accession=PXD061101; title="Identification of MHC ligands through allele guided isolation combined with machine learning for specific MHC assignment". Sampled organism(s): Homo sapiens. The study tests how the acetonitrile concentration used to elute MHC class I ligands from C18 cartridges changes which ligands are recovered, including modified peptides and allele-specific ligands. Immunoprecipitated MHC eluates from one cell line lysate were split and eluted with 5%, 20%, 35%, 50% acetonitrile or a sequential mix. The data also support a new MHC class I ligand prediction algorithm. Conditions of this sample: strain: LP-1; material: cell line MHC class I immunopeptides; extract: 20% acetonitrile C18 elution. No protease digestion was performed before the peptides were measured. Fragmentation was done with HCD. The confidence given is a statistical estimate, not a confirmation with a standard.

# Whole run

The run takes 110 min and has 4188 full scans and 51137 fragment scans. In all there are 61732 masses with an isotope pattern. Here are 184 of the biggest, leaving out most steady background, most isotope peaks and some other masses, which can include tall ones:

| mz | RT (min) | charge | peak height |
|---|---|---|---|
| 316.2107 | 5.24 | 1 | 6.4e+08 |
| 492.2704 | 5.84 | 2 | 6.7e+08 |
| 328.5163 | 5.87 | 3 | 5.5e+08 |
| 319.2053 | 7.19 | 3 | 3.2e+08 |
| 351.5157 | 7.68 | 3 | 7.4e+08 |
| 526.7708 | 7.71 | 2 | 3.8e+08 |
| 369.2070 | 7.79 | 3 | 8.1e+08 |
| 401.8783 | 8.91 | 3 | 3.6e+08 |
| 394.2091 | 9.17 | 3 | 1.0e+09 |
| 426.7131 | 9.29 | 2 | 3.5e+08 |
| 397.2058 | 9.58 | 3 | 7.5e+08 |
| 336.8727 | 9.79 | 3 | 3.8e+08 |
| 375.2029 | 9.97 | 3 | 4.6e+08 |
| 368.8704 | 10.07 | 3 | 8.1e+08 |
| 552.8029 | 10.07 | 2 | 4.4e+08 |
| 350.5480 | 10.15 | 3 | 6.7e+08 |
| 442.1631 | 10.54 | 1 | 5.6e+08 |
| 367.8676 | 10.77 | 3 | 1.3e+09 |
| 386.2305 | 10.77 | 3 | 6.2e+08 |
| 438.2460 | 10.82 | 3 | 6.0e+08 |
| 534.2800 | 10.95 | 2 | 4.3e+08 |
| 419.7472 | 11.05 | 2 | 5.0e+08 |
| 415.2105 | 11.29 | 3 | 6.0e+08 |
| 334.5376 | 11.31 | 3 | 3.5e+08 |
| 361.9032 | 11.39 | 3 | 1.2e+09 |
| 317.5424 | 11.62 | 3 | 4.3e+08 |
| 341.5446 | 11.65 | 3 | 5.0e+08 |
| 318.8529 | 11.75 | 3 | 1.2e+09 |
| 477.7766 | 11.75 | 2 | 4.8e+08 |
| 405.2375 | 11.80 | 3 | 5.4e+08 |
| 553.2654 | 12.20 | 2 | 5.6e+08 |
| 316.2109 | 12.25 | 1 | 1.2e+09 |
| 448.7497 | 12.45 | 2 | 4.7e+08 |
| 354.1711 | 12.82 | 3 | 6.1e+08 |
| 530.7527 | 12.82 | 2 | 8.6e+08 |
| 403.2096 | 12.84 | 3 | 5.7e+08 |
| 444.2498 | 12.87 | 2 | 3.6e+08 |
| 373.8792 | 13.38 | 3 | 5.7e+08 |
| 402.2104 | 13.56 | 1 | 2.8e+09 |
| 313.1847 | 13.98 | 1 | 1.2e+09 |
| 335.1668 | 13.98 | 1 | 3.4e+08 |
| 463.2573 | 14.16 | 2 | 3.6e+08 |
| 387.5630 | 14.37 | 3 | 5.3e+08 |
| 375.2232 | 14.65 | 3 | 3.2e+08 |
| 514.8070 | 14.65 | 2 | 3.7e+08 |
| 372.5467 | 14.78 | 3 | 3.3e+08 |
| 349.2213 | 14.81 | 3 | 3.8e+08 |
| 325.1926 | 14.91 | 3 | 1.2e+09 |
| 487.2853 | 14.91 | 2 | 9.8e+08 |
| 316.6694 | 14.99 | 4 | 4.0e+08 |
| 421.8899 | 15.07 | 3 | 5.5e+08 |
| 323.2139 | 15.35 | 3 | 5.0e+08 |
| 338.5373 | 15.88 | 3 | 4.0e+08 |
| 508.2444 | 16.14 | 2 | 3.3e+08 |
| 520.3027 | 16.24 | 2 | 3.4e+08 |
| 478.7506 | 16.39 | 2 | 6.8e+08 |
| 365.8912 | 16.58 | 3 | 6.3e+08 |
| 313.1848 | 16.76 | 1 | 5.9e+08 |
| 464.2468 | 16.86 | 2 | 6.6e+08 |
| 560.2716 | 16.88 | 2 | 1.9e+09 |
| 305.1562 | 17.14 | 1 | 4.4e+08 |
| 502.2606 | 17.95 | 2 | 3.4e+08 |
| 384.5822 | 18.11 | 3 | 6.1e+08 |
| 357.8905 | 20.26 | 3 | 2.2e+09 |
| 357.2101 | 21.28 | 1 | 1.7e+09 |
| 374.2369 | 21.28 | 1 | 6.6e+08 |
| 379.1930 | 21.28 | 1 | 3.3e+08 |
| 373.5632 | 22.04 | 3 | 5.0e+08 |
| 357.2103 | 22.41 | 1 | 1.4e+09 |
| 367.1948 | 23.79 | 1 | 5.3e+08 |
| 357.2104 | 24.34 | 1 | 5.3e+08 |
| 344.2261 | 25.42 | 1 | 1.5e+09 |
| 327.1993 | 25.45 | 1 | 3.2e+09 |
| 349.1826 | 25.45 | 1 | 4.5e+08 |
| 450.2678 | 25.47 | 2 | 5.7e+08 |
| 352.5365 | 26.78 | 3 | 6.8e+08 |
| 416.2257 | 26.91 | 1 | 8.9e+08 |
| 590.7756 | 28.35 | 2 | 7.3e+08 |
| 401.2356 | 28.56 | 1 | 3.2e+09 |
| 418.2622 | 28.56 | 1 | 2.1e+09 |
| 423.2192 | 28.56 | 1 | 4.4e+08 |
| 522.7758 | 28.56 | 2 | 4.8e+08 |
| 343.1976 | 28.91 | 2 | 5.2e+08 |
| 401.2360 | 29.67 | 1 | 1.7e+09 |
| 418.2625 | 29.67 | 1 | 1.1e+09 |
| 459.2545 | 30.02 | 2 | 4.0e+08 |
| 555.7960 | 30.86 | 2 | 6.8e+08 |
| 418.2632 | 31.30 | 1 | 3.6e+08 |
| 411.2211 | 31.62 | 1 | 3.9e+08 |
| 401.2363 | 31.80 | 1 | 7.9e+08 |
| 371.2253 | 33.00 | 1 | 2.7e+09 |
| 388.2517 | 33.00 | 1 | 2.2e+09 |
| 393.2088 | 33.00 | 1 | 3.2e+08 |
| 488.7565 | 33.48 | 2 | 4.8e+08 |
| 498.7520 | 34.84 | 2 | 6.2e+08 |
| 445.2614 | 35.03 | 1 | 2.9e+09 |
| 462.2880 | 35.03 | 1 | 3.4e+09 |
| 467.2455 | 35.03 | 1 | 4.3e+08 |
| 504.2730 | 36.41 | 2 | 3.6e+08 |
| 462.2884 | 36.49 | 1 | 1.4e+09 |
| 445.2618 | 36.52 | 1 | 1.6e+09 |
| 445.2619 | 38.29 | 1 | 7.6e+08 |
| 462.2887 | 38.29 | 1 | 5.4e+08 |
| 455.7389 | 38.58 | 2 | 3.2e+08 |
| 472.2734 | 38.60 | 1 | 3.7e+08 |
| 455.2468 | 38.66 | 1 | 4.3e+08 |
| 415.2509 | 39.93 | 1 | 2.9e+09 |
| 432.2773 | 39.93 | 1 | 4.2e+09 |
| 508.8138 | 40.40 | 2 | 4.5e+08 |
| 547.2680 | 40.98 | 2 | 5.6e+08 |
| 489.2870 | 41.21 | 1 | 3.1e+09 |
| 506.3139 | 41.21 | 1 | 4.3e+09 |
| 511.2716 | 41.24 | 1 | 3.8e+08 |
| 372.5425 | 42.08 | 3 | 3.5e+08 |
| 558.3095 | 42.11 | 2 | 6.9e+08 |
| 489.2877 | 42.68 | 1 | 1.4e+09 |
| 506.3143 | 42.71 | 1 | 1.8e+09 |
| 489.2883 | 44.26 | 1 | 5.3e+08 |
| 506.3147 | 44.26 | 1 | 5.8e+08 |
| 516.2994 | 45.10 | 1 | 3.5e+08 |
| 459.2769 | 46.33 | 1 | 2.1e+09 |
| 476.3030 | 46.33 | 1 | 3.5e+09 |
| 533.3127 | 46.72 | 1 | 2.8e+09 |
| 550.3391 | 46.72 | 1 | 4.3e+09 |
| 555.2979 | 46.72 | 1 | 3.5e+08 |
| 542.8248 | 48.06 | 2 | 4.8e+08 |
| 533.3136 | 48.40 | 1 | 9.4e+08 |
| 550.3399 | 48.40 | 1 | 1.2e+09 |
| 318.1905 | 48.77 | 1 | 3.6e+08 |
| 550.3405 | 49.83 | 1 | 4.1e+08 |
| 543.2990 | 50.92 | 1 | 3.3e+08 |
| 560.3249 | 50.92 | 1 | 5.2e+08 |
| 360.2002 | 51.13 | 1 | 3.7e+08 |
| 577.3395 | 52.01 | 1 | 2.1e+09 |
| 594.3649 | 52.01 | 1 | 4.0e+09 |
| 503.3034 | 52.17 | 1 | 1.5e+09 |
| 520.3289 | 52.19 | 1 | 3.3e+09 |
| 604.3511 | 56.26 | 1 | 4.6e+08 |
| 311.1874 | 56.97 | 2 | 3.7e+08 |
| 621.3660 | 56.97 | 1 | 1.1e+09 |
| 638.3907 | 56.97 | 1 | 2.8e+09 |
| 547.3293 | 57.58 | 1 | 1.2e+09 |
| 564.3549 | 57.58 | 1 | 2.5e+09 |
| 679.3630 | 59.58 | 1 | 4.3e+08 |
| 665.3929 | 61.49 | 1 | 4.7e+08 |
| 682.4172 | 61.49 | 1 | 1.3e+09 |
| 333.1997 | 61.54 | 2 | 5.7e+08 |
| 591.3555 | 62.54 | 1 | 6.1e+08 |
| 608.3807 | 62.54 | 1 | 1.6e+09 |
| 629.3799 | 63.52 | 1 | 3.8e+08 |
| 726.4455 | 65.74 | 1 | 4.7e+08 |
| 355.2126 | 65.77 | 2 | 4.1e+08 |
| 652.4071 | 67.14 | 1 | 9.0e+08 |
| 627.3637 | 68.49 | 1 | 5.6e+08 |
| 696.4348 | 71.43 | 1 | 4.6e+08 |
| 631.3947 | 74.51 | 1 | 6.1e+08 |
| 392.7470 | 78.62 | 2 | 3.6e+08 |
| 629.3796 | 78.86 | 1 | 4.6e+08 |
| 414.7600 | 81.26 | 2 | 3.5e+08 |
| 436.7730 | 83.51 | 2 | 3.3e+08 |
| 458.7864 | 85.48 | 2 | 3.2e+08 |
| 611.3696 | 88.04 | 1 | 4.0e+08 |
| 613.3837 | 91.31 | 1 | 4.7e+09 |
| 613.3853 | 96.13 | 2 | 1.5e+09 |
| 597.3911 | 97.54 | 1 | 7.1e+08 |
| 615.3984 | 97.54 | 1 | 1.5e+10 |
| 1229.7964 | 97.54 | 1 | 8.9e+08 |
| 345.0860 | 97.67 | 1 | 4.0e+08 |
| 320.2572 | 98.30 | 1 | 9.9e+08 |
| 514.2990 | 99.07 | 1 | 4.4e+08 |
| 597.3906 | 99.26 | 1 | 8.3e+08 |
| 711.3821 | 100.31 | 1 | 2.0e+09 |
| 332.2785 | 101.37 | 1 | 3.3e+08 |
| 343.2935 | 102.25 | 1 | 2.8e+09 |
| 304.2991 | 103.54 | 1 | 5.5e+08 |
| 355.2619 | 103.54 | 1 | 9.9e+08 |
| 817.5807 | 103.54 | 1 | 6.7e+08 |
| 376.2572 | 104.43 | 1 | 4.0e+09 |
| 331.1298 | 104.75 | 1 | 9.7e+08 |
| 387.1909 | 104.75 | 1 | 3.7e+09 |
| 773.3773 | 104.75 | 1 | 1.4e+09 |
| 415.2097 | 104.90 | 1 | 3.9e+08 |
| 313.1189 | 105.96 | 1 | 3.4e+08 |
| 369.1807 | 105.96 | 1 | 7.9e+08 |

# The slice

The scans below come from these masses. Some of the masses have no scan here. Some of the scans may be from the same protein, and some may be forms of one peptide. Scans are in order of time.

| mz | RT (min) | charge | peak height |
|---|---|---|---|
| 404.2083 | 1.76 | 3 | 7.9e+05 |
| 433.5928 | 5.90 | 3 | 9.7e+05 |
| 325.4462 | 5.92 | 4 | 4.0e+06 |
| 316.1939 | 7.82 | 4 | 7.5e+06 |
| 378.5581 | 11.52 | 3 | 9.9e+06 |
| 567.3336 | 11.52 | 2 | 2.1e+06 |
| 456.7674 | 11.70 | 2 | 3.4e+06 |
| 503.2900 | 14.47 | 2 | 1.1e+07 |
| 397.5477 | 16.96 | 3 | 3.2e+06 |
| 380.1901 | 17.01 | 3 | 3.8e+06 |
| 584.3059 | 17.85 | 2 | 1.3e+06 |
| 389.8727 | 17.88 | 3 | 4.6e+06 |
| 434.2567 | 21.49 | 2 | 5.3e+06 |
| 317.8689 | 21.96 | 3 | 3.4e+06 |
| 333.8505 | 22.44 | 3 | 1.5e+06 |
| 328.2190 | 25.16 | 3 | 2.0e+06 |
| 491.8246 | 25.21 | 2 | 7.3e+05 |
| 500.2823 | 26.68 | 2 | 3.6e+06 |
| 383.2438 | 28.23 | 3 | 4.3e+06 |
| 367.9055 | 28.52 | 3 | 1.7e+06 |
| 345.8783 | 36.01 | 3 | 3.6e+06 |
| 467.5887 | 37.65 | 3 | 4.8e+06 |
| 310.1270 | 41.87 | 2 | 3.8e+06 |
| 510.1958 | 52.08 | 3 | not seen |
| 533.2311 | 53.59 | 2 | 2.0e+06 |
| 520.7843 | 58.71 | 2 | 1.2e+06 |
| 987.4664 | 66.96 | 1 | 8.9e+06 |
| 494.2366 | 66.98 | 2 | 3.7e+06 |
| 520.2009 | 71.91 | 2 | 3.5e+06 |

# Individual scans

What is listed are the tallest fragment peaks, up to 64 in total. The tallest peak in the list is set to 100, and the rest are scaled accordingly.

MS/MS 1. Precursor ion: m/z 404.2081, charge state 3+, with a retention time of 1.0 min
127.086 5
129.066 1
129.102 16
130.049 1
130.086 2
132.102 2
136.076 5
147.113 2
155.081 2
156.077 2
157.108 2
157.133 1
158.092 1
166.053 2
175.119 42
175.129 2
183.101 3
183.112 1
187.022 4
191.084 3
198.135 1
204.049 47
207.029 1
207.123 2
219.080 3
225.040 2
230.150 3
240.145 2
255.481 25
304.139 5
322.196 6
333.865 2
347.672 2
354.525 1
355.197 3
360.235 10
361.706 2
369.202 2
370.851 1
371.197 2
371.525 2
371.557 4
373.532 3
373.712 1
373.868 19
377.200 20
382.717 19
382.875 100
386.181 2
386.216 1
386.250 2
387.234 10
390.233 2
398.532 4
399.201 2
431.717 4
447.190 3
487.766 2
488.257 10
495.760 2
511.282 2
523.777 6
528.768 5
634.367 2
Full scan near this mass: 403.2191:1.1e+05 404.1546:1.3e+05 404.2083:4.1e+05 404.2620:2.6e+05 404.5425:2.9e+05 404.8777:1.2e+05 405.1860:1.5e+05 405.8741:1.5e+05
ID: M(+15.99)ALDRRNYR (leaning)
Fragment matches:
y1 175.119
y5++ 382.717
y8+++ 355.197
b2 219.080
b4 447.190
y1-H2O 157.108
y1-NH3 158.092
y6-NH3++ 431.717
y7-H2O++ 487.766
y7-NH3++ 488.257
y8-NH3++ 523.777
b2-CH4SO 155.081
b6-H2O++ 371.197
a2 191.084
parent-CH4SO+++ 382.875
parent-NH3+++ 398.532
imm(Y) 136.076

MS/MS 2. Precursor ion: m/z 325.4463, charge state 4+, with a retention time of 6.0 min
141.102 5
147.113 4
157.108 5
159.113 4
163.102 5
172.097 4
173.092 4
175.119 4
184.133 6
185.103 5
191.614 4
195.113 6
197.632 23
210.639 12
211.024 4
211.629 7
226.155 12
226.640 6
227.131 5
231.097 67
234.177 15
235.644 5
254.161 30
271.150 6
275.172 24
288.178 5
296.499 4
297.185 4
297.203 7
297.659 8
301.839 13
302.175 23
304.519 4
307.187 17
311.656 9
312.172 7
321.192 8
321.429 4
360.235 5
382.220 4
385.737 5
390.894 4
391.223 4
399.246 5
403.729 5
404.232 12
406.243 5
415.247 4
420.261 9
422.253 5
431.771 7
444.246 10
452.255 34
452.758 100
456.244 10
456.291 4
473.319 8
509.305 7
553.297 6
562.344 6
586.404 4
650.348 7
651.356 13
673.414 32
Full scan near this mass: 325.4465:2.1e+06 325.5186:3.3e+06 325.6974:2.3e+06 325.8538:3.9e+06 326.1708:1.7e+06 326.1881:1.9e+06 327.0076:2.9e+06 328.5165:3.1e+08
ID: RNKAENLLRGK (fairly confident)
Fragment matches:
y1 147.113
y3 360.235
y4 473.319
y5 586.404
y7++ 415.247
b2 271.150
b3 399.246
b4++ 235.644
y4-NH3 456.291
y7-H2O++ 406.243
b3-NH3 382.220
b3-NH3++ 191.614
b4-H2O++ 226.640
b4-NH3++ 227.131
parent-NH3++++ 321.192

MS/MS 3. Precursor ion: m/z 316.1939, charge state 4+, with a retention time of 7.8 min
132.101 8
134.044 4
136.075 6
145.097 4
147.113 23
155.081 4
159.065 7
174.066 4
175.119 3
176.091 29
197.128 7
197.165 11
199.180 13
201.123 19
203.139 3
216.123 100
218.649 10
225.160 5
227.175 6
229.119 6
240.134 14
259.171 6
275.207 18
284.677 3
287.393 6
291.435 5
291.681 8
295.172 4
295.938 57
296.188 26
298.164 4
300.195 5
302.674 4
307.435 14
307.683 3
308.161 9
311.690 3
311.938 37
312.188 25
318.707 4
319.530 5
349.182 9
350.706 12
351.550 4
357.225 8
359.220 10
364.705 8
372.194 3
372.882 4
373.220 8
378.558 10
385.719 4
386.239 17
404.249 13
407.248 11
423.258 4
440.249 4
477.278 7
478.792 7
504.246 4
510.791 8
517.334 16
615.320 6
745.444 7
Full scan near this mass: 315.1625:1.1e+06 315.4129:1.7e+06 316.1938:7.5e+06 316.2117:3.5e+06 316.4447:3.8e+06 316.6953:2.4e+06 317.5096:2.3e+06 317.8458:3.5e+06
ID: KIM(+15.99)KDILEKK (confident)
Fragment matches:
y1 147.113
y2 275.207
y3 404.249
y4 517.334
y4++ 259.171
y6 745.444
y8++ 510.791
y9+++ 378.558
b6++ 373.220
y3-H2O 386.239
y8-CH4SO++ 478.792
b2-NH3 225.160
b3-NH3 372.194
b5-NH3 615.320
b5-NH3++ 308.161
b6-NH3++ 364.705
parent-CH4SO++++ 300.195
parent-H2O++++ 311.690
parent-NH3++++ 311.938
IM(+15.99)KD internal 504.246
parent-NH3++++ M+1 312.188

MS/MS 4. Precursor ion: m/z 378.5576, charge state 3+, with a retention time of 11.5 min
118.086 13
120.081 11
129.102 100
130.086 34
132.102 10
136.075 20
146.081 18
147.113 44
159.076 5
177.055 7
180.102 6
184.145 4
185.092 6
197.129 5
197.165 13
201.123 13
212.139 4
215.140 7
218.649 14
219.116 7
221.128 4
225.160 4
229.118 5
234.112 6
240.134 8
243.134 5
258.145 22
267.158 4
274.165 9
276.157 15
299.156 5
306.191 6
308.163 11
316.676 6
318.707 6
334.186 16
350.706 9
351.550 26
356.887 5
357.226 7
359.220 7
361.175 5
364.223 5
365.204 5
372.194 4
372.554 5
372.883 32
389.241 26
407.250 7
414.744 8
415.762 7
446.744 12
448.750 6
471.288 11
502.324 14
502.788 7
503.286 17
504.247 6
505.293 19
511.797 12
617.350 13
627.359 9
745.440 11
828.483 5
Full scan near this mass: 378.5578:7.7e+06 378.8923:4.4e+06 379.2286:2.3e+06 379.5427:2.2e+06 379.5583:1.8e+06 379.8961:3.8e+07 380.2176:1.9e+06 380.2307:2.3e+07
Relative to scan 3, this peptide measures about 128.10 Da lighter. Recurring here: that scan's y1. Moved by the same mass, divided by the ion's charge: that scan's y3 to 276.157 (y2 here), y4 to 389.241 (y3 here), y6 to 617.350 (y5 here), y8++ to 446.744 (y7++ here).
ID: KIM(+15.99)KDILEK (confident)
Fragment matches:
y1 147.113
y2 276.157
y3 389.241
y4 502.324
y5 617.350
y7++ 446.744
y8++ 503.286
b5++ 316.676
y1-H2O 129.102
y1-NH3 130.086
y2-H2O 258.145
y6-H2O++ 364.223
y7-CH4SO 828.483
y7-CH4SO++ 414.744
y8-CH4SO++ 471.288
b2-NH3 225.160
b3-NH3 372.194
b5-NH3++ 308.163
parent-CH4SO+++ 357.226
parent-H2O+++ 372.554
parent-NH3+++ 372.883
IM(+15.99)KD internal 504.247

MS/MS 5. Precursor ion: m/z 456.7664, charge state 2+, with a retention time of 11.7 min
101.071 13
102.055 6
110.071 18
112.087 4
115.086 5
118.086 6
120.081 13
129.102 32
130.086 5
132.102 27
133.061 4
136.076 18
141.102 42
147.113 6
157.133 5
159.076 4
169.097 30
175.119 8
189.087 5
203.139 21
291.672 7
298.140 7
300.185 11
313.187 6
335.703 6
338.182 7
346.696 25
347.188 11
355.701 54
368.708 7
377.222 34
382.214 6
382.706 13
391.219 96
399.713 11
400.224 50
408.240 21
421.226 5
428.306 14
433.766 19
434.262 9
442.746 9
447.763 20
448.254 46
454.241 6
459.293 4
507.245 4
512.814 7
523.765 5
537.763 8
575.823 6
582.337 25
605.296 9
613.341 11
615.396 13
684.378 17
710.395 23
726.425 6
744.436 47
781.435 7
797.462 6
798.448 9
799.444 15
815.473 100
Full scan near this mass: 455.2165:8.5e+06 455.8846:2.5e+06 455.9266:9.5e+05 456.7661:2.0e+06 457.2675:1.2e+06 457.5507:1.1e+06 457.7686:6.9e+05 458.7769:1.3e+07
ID: PAERKQAL (confident)
Fragment matches:
y1 132.102
y2 203.139
y4 459.293
y5 615.396
y6 744.436
y7 815.473
y7++ 408.240
b2 169.097
b3 298.140
b4 454.241
b5 582.337
b5++ 291.672
b6 710.395
b6++ 355.701
b7 781.435
b7++ 391.219
y3-H2O 313.187
y6-H2O 726.425
y7-H2O 797.462
y7-NH3 798.448
b6-H2O++ 346.696
b6-NH3++ 347.188
b7-H2O++ 382.214
b7-NH3++ 382.706
a2 141.102
parent-H2O++ 447.763
parent-NH3++ 448.254
imm(Q) 101.071
imm(E) 102.055
imm(R-NH3) 112.087

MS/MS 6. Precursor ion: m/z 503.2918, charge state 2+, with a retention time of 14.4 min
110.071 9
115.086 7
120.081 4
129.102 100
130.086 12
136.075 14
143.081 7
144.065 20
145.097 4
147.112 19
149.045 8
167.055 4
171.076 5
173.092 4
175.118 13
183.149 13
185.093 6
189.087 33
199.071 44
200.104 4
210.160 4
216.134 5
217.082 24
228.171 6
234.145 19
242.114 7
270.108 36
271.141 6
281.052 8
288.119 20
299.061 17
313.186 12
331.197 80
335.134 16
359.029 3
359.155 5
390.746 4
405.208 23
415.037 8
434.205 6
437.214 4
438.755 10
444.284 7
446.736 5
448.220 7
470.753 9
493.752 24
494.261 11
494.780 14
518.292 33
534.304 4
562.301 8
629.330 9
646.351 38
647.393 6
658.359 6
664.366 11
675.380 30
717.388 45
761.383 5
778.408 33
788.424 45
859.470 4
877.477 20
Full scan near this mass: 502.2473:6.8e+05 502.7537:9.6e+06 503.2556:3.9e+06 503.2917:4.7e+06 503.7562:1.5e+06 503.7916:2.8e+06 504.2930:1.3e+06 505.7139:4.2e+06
ID: KVNGYIPSK (confident)
Fragment matches:
y1 147.112
y2 234.145
y3 331.197
y4 444.284
y6 664.366
y7 778.408
y8 877.477
b2 228.171
b5 562.301
b6 675.380
b8 859.470
y1-H2O 129.102
y1-NH3 130.086
y2-H2O 216.134
y3-H2O 313.186
y6-H2O 646.351
y7-NH3 761.383
b2-H2O 210.160
b6-NH3 658.359
a5 534.304
parent-NH3++ 494.780
VNG internal 271.141
NGY internal 335.134
VNGY internal 434.205
NGYI internal 448.220
imm(Y) 136.075

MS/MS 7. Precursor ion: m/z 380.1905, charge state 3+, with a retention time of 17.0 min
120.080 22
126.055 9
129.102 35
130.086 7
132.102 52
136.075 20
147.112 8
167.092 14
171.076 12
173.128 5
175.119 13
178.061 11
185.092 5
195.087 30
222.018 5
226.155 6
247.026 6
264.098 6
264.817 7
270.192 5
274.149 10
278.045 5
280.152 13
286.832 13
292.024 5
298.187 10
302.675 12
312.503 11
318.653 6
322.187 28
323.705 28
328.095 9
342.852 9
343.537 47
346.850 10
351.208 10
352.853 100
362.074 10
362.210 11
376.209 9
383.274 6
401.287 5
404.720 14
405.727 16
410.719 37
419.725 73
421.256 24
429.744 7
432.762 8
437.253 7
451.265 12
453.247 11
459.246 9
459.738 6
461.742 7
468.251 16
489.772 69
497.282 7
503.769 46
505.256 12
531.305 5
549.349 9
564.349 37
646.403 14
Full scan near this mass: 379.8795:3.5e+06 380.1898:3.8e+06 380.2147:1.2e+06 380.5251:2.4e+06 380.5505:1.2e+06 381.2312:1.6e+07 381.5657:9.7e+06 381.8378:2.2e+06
ID: ESM(+15.99)EPKVFR (fairly confident)
Fragment matches:
y1 175.119
y2 322.187
y3 421.256
y4 549.349
y5 646.403
y5++ 323.705
y7++ 461.742
y8++ 505.256
y7-CH4SO++ 429.744
imm(F) 120.080

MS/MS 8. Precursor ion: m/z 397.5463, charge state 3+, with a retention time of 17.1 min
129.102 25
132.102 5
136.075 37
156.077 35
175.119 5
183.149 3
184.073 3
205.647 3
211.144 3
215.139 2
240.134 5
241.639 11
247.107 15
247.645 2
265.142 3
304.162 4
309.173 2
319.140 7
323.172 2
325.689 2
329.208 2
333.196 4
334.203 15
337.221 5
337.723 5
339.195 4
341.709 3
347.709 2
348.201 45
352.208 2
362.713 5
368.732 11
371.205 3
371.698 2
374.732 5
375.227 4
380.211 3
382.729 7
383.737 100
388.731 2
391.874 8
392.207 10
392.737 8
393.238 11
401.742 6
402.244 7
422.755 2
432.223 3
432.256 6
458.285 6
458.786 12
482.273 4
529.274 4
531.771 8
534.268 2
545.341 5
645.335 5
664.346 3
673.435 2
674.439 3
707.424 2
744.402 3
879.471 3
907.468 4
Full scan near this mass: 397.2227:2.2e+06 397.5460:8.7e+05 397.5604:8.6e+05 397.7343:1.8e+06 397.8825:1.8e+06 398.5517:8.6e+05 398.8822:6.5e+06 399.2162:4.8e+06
ID: KVRDYPLYH (fairly confident)
Fragment matches:
y1 156.077
y2 319.140
y3 432.223
y4 529.274
y4++ 265.142
y8++ 531.771
b6++ 380.211
b2-NH3 211.144
b4-NH3 482.273
b4-NH3++ 241.639
b5-NH3 645.335
b5-NH3++ 323.172
b6-H2O++ 371.205
b6-NH3++ 371.698
parent-NH3+++ 391.874
VRDY internal 534.268
imm(Y) 136.075
parent-NH3+++ M+1 392.207

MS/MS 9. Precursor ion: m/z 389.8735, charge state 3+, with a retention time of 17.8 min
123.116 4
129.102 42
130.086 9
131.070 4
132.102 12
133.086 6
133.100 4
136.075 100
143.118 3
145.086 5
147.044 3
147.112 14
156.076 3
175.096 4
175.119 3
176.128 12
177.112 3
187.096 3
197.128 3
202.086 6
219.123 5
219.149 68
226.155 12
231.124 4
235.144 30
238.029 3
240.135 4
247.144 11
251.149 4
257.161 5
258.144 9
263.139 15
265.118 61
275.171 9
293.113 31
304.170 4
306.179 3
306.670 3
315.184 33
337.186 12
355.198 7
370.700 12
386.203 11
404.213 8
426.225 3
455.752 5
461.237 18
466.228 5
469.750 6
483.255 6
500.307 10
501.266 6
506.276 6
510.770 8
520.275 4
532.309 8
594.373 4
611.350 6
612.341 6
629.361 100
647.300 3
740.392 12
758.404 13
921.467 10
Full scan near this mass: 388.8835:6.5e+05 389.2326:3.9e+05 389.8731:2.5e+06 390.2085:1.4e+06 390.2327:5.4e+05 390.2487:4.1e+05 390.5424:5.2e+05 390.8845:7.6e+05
ID: FVYEPKEQK (confident)
Fragment matches:
y1 147.112
y2 275.171
y3 404.213
y4 532.309
y5 629.361
y5++ 315.184
y6 758.404
y7 921.467
y7++ 461.237
y8++ 510.770
b2 247.144
y1-H2O 129.102
y1-NH3 130.086
y2-H2O 257.161
y2-NH3 258.144
y3-H2O 386.203
y5-H2O 611.350
y5-H2O++ 306.179
y5-NH3++ 306.670
y6-H2O 740.392
y6-H2O++ 370.700
a2 219.149
PK internal 226.155
VY-CO internal 235.144
VY internal 263.139
YE-CO internal 265.118
YE internal 293.113
EPK-H2O internal 337.186
EPK internal 355.198
PKEQ internal 483.255
imm(Y) 136.075

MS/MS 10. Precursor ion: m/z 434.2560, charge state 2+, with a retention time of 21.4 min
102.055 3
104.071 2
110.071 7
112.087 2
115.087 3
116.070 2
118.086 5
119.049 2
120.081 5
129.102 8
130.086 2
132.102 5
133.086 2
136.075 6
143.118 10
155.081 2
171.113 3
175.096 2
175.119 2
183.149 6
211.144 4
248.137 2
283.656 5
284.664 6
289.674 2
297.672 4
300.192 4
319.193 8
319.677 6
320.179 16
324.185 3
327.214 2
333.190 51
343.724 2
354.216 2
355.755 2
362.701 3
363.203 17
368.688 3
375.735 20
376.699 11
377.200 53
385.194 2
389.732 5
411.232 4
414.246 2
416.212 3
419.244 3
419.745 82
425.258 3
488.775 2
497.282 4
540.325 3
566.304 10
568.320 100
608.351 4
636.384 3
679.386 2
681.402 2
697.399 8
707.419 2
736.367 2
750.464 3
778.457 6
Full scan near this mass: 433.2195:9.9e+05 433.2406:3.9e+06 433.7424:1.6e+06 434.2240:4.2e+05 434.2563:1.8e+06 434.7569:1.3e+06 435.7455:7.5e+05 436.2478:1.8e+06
ID: AVRSPGPLA (confident)
Fragment matches:
y3 300.192
y7 697.399
b2 171.113
b3 327.214
b4 414.246
b6 568.320
b6++ 284.664
b7++ 333.190
b8 778.457
b8++ 389.732
y7-H2O 679.386
b7-H2O++ 324.185
a2 143.118
a6 540.325
a8 750.464
imm(R-NH3) 112.087

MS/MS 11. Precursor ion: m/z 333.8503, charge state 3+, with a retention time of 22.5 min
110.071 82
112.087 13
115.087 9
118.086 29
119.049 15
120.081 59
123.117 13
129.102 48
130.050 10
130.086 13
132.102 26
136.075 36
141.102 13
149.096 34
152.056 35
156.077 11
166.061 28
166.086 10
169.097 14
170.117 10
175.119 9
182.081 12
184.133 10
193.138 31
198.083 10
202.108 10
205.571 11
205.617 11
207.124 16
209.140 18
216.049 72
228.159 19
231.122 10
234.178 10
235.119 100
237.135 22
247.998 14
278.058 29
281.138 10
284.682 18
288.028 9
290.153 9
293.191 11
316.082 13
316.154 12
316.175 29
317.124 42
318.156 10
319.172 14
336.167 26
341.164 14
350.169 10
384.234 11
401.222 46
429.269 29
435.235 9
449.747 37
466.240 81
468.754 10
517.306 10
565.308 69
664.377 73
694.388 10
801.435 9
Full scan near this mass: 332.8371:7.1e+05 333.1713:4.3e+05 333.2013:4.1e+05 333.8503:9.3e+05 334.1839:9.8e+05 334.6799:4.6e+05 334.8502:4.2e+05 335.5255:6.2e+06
ID: TPHVVGSRF (confident)
Fragment matches:
y1 166.086
y4 466.240
y5 565.308
y6 664.377
y7 801.435
y7++ 401.222
y8++ 449.747
b3 336.167
b4 435.235
b3-H2O 318.156
imm(H) 110.071
imm(R-NH3) 112.087
imm(F) 120.081

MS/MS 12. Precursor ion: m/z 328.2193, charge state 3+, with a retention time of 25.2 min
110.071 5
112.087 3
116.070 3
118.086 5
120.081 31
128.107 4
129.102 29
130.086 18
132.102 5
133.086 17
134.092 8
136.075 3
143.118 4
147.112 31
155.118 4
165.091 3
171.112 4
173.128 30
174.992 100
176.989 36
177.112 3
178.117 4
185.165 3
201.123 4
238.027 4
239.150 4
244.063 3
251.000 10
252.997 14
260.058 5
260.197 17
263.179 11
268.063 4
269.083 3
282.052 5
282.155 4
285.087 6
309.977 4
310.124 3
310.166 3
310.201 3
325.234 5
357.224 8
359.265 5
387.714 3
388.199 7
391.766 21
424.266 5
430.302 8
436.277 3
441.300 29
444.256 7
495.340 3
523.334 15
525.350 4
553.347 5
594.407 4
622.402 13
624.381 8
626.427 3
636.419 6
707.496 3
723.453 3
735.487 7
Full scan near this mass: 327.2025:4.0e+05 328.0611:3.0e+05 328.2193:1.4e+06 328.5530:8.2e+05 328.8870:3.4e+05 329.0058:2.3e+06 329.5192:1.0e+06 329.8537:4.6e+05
ID: TVRPVAVLK (confident)
Fragment matches:
y1 147.112
y2 260.197
y3 359.265
y4 430.302
y6 626.427
y7++ 391.766
y8++ 441.300
b2 201.123
b3 357.224
b5 553.347
b6 624.381
b7 723.453
y1-H2O 129.102
y1-NH3 130.086
a2 173.128
a5 525.350
RPVA internal 424.266
imm(R-NH3) 112.087

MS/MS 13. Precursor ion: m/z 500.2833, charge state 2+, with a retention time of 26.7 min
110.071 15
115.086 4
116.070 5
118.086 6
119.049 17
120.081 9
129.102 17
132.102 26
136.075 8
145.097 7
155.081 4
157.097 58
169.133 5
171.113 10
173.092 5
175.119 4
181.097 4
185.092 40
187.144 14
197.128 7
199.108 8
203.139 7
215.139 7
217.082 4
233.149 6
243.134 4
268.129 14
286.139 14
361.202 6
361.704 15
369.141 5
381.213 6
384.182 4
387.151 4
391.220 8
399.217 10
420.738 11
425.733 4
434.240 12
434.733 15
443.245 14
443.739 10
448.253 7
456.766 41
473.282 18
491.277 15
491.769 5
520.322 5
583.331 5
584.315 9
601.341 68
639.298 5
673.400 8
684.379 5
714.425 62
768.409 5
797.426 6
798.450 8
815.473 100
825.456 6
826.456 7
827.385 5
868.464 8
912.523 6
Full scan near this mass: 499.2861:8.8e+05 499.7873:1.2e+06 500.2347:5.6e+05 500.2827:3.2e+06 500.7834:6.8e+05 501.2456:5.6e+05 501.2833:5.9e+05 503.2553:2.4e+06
ID: SPTLQRNAL (confident)
Fragment matches:
y1 132.102
y2 203.139
y4 473.282
y5 601.341
y6 714.425
y7 815.473
y8 912.523
y8++ 456.766
b2 185.092
b3 286.139
b7 797.426
b8 868.464
b8++ 434.733
y5-NH3 584.315
y7-NH3 798.450
y8-NH3++ 448.253
b3-H2O 268.129
b4-H2O 381.213
b8-H2O++ 425.733
a2 157.097
parent-H2O++ 491.277
parent-NH3++ 491.769
PT-CO internal 171.113
PT-H2O internal 181.097
TL-CO internal 187.144
TL-H2O internal 197.128
PT internal 199.108
TL internal 215.139

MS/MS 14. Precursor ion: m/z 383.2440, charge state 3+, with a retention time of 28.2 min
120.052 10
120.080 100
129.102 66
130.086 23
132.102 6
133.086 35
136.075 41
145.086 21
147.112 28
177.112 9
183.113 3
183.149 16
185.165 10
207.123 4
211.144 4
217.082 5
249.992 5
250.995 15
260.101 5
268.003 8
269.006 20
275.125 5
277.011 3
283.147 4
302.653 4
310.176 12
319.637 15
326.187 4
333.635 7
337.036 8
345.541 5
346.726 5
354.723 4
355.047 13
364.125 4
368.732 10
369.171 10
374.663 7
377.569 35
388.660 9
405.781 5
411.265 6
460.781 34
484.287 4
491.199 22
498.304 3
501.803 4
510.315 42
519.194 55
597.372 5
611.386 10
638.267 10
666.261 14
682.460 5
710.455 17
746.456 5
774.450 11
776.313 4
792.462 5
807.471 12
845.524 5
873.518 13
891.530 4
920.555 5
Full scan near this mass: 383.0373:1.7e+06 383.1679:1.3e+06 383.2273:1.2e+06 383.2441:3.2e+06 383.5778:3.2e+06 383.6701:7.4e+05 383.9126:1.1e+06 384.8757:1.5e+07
ID: KVIDRILYK (confident)
Fragment matches:
y1 147.112
y2 310.176
y5++ 346.726
y6 807.471
y7 920.555
y7++ 460.781
y8++ 510.315
y1-H2O 129.102
y1-NH3 130.086
y8-NH3++ 501.803
b2-NH3 211.144
b6-NH3++ 354.723
b7-NH3++ 411.265
parent-NH3+++ 377.569
VIDR internal 484.287
IDRI internal 498.304
imm(Y) 136.075

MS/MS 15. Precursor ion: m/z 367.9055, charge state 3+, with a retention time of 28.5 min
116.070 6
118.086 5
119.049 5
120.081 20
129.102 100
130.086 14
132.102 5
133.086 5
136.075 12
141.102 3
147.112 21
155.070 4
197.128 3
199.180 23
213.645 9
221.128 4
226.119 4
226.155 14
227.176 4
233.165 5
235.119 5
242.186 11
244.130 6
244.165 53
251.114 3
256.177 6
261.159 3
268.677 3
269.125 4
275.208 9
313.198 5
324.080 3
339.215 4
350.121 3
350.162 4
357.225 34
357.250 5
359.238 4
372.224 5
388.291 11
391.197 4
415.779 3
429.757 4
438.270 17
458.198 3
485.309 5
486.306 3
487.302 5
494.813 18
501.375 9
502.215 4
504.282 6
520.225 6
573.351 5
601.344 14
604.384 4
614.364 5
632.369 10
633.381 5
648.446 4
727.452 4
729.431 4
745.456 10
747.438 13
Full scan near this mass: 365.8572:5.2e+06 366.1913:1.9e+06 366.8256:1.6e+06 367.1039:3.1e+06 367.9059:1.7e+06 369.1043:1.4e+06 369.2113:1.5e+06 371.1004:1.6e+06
ID: LLKDKFIPK (confident)
Fragment matches:
y1 147.112
y2 244.165
y3 357.250
y6 747.438
y7++ 438.270
y8++ 494.813
b2 227.176
b6 745.456
y1-H2O 129.102
y1-NH3 130.086
y2-H2O 226.155
y4-H2O 486.306
y6-H2O 729.431
y7-NH3++ 429.757
b6-H2O 727.452
a2 199.180
KDK internal 372.224
DKF internal 391.197
LKDK internal 485.309
DKFI internal 504.282
imm(F) 120.081

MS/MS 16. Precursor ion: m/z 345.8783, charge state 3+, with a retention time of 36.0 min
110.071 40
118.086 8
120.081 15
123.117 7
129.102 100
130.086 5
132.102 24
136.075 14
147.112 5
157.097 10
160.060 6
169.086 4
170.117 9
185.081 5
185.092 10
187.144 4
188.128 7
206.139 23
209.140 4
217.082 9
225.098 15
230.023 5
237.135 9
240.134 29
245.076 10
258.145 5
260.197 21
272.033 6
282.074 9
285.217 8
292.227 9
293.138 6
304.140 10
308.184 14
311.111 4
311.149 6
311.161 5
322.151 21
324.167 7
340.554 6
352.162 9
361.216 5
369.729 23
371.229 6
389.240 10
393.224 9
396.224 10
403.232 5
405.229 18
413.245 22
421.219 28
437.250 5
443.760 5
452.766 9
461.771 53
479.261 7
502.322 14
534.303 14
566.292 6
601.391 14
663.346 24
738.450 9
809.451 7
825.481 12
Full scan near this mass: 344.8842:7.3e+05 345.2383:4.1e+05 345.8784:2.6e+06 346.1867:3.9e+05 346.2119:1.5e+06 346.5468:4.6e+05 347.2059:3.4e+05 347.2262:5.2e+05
ID: LPSLHDIIK (leaning); else LPSHLDIIK (doubtful)
Fragment matches (top candidate):
y1 147.112
y2 260.197
y3++ 187.144
y6 738.450
y6++ 369.729
y7 825.481
y7++ 413.245
y8++ 461.771
y8+++ 308.184
b6 663.346
y1-H2O 129.102
y1-NH3 130.086
y6-NH3++ 361.216
y8-H2O++ 452.766
LHDI internal 479.261
imm(H) 110.071

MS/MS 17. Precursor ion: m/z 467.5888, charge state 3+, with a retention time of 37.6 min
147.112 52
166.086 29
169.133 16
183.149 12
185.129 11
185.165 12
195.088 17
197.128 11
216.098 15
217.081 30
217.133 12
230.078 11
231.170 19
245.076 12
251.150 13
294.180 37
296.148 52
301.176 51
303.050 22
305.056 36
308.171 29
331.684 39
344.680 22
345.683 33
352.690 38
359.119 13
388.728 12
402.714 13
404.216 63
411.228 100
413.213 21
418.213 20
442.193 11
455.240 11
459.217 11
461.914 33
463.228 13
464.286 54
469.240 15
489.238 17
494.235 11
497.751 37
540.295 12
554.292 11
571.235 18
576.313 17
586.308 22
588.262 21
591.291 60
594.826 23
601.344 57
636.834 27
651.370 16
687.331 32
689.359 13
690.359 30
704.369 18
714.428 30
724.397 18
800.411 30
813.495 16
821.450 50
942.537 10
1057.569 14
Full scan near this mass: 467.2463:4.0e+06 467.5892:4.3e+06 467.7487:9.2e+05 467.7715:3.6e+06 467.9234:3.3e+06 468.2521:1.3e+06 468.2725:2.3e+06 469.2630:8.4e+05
ID: KTNDEVIHGIFK (confident)
Fragment matches:
y1 147.112
y2 294.180
y4 464.286
y5 601.344
y5++ 301.176
y6 714.428
y7 813.495
y8 942.537
y9 1057.569
y10++ 586.308
y11++ 636.834
b4 459.217
b5 588.262
b6 687.331
b7 800.411
b8++ 469.240
b9++ 497.751
b10++ 554.292
b4-NH3 442.193
b5-NH3 571.235
b9-NH3++ 489.238
parent-NH3+++ 461.914
IHG internal 308.171
NDE internal 359.119
HGIF internal 455.240

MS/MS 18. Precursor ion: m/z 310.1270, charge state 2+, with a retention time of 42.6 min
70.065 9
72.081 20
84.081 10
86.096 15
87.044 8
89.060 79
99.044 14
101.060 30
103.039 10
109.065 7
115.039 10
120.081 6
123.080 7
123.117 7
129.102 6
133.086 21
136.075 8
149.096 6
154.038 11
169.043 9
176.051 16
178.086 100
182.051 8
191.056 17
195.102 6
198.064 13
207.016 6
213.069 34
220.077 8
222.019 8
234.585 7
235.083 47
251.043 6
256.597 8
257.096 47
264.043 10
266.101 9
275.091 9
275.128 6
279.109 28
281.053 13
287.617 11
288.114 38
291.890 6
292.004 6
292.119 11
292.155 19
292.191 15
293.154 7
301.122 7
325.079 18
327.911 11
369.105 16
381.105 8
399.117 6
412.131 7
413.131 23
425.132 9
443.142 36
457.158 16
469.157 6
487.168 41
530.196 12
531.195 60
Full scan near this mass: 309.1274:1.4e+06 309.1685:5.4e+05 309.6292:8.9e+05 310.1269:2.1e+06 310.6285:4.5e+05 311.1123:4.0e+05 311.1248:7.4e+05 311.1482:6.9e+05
ID: no peptide assigned

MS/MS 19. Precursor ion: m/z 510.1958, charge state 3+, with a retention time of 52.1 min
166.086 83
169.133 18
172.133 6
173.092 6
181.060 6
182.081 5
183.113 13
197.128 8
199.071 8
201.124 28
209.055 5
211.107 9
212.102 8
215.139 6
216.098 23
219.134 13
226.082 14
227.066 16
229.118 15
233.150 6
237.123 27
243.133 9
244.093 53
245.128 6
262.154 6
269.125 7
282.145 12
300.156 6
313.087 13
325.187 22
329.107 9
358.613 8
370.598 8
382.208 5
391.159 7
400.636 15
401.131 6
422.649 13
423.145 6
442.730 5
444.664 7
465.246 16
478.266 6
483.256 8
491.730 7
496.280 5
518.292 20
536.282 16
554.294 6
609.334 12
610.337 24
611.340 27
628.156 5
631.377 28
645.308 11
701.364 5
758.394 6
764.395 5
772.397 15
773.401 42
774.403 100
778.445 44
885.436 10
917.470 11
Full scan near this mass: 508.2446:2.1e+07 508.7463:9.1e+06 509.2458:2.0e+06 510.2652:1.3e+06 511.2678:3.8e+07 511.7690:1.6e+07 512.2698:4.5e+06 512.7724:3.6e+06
ID: unknown

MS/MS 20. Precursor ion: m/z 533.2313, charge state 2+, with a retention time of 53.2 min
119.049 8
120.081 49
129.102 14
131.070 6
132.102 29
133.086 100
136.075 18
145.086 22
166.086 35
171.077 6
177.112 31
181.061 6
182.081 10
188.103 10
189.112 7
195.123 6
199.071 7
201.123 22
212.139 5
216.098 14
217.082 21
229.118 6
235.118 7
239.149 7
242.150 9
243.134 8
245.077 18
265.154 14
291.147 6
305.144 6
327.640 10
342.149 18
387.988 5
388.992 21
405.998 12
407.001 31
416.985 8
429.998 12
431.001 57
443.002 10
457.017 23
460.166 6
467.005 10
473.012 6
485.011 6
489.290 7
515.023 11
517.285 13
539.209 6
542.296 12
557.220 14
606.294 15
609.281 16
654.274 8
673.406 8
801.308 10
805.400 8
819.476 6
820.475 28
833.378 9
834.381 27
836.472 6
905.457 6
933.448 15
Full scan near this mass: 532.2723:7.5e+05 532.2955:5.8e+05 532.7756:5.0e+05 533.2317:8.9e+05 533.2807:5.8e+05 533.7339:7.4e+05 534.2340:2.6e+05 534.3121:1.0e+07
ID: NTDEPPM(+15.99)VF (confident)
Fragment matches:
y1 166.086
y2 265.154
y5 606.294
b2 216.098
b4 460.166
b5 557.220
b6 654.274
b7 801.308
y5-CH4SO 542.296
b2-NH3 199.071
b5-H2O 539.209
a2 188.103
imm(F) 120.081

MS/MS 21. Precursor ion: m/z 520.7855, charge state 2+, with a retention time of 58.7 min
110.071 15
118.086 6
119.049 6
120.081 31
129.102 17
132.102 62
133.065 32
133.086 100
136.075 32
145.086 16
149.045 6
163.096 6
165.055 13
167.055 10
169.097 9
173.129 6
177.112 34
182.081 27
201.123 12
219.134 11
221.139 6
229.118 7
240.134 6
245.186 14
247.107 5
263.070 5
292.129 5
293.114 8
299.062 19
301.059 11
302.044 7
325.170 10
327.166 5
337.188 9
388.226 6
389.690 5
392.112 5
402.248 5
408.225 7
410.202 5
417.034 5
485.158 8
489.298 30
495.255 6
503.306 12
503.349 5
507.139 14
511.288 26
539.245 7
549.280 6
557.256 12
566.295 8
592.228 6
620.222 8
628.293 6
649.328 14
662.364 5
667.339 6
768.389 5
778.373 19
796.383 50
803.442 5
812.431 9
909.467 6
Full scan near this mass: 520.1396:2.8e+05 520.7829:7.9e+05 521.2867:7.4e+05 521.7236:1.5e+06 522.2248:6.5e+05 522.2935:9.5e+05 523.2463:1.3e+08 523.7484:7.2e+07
ID: APAPASATEIL (confident)
Fragment matches:
y1 132.102
y2 245.186
b2 169.097
b3 240.134
b4 337.188
b5 408.225
b6 495.255
b7 566.295
b8 667.339
b9 796.383
b10 909.467
b8-H2O 649.328
b9-H2O 778.373
a9 768.389
APAS internal 327.166
PASATE internal 557.256

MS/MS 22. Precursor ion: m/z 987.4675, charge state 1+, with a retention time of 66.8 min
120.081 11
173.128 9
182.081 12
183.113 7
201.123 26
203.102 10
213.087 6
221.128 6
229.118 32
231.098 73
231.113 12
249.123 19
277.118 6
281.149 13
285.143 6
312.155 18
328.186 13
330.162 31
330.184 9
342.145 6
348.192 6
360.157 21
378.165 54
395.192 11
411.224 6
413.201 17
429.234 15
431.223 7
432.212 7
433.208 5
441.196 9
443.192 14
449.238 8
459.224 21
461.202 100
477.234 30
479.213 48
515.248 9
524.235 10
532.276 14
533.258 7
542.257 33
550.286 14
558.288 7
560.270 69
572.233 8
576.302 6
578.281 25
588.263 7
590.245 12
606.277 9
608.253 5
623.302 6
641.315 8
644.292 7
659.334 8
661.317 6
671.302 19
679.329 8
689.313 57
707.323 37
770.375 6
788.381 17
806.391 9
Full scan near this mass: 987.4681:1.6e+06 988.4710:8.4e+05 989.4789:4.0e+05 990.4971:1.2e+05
ID: TEFTVEVY (confident)
Fragment matches:
y1 182.081
y2 281.149
b2 231.098
b3 378.165
b4 479.213
b5 578.281
b6 707.323
b7 806.391
b4-H2O 461.202
b5-H2O 560.270
b6-H2O 689.313
b7-H2O 788.381
a2 203.102
a5 550.286
a6 679.329
TV-CO internal 173.128
TV-H2O internal 183.113
TV internal 201.123
FT-CO internal 221.128
VE internal 229.118
FT-H2O internal 231.113
FT internal 249.123
EF internal 277.118
VEV internal 328.186
FTV internal 348.192
TVEV internal 429.234
EFTV internal 477.234
imm(F) 120.081

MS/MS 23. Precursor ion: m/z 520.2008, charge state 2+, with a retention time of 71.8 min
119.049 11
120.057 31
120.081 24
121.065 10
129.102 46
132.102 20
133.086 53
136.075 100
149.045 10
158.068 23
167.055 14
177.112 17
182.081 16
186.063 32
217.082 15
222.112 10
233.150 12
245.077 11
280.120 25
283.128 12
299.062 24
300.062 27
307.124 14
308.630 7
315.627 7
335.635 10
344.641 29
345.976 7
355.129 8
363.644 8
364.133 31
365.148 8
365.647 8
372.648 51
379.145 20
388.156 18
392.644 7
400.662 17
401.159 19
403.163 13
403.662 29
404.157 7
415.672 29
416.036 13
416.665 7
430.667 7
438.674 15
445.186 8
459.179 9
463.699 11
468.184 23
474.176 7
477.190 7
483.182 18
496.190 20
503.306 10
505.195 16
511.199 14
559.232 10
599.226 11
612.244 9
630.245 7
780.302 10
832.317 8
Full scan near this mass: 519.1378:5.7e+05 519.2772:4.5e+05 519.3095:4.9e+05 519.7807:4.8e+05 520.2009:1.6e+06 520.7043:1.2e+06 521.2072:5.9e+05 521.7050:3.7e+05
ID: NYYGNSCGY-(-0.98) (doubtful)
Fragment matches:
y6 599.226
b5 612.244
parent-H2O++ 511.199
imm(Y) 136.075

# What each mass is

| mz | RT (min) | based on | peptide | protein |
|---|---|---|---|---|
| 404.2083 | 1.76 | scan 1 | M(+15.99)ALDRRNYR (uncertain) | SF3B1, if the peptide is right |
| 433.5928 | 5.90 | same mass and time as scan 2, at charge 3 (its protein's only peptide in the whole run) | RNKAENLLRGK | PIK3R1 (rests on one peptide) |
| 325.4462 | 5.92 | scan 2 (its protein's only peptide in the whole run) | RNKAENLLRGK | PIK3R1 (rests on one peptide) |
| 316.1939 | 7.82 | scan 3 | KIM(+15.99)KDILEKK | HSP90AA1 |
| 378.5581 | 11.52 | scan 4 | KIM(+15.99)KDILEK | HSP90AA1 |
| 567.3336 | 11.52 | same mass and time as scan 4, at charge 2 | KIM(+15.99)KDILEK | HSP90AA1 |
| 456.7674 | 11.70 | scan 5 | PAERKQAL | XPOT |
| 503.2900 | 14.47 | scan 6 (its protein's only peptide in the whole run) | KVNGYIPSK | CNTN5 (rests on one peptide) |
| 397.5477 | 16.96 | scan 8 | KVRDYPLYH | TTC21B |
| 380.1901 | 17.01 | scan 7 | ESM(+15.99)EPKVFR | PRR14L |
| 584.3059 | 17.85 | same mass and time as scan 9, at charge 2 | FVYEPKEQK | IFI16 |
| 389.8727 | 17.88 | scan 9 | FVYEPKEQK | IFI16 |
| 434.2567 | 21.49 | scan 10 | AVRSPGPLA | MICU2 |
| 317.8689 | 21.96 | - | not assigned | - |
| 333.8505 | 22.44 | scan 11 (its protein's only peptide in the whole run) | TPHVVGSRF | ABCB8 (rests on one peptide) |
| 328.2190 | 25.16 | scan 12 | TVRPVAVLK | LENG8 |
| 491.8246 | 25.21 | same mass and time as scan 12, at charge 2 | TVRPVAVLK | LENG8 |
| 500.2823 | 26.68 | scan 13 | SPTLQRNAL | USP14 |
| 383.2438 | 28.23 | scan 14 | KVIDRILYK | SF3B1 |
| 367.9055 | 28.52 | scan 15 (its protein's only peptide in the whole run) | LLKDKFIPK | AIM2 (rests on one peptide) |
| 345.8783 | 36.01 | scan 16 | LPSLHDIIK (uncertain) | SUCO, if the peptide is right |
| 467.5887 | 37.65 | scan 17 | KTNDEVIHGIFK | TNPO3 |
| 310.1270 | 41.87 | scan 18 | not assigned | - |
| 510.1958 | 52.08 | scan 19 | not assigned | - |
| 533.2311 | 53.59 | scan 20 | NTDEPPM(+15.99)VF | USP14 |
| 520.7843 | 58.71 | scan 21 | APAPASATEIL | ITM2C |
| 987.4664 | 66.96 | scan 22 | TEFTVEVY | LENG8 |
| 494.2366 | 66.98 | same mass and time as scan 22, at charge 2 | TEFTVEVY | LENG8 |
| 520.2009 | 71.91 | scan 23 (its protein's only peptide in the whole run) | NYYGNSCGY-(-0.98) (only a guess) | KRTAP21-1 (or a close relative), a contaminant, if the peptide is right (rests on one peptide) |

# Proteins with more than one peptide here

- Scans 3 and 4: 2 peptides of Heat shock protein HSP 90-alpha (HSP90AA1, P07900). These scans cover residues 573-582 of its 732 residues.
- Scans 12 and 22: 2 peptides of Leukocyte receptor cluster member 8 (LENG8, Q96PV6). These scans cover residues 572-580 and 617-624 of its 800 residues.
- Scans 13 and 20: 2 peptides of Ubiquitin carboxyl-terminal hydrolase 14 (USP14, P54578). These scans cover residues 21-29 and 302-310 of its 494 residues.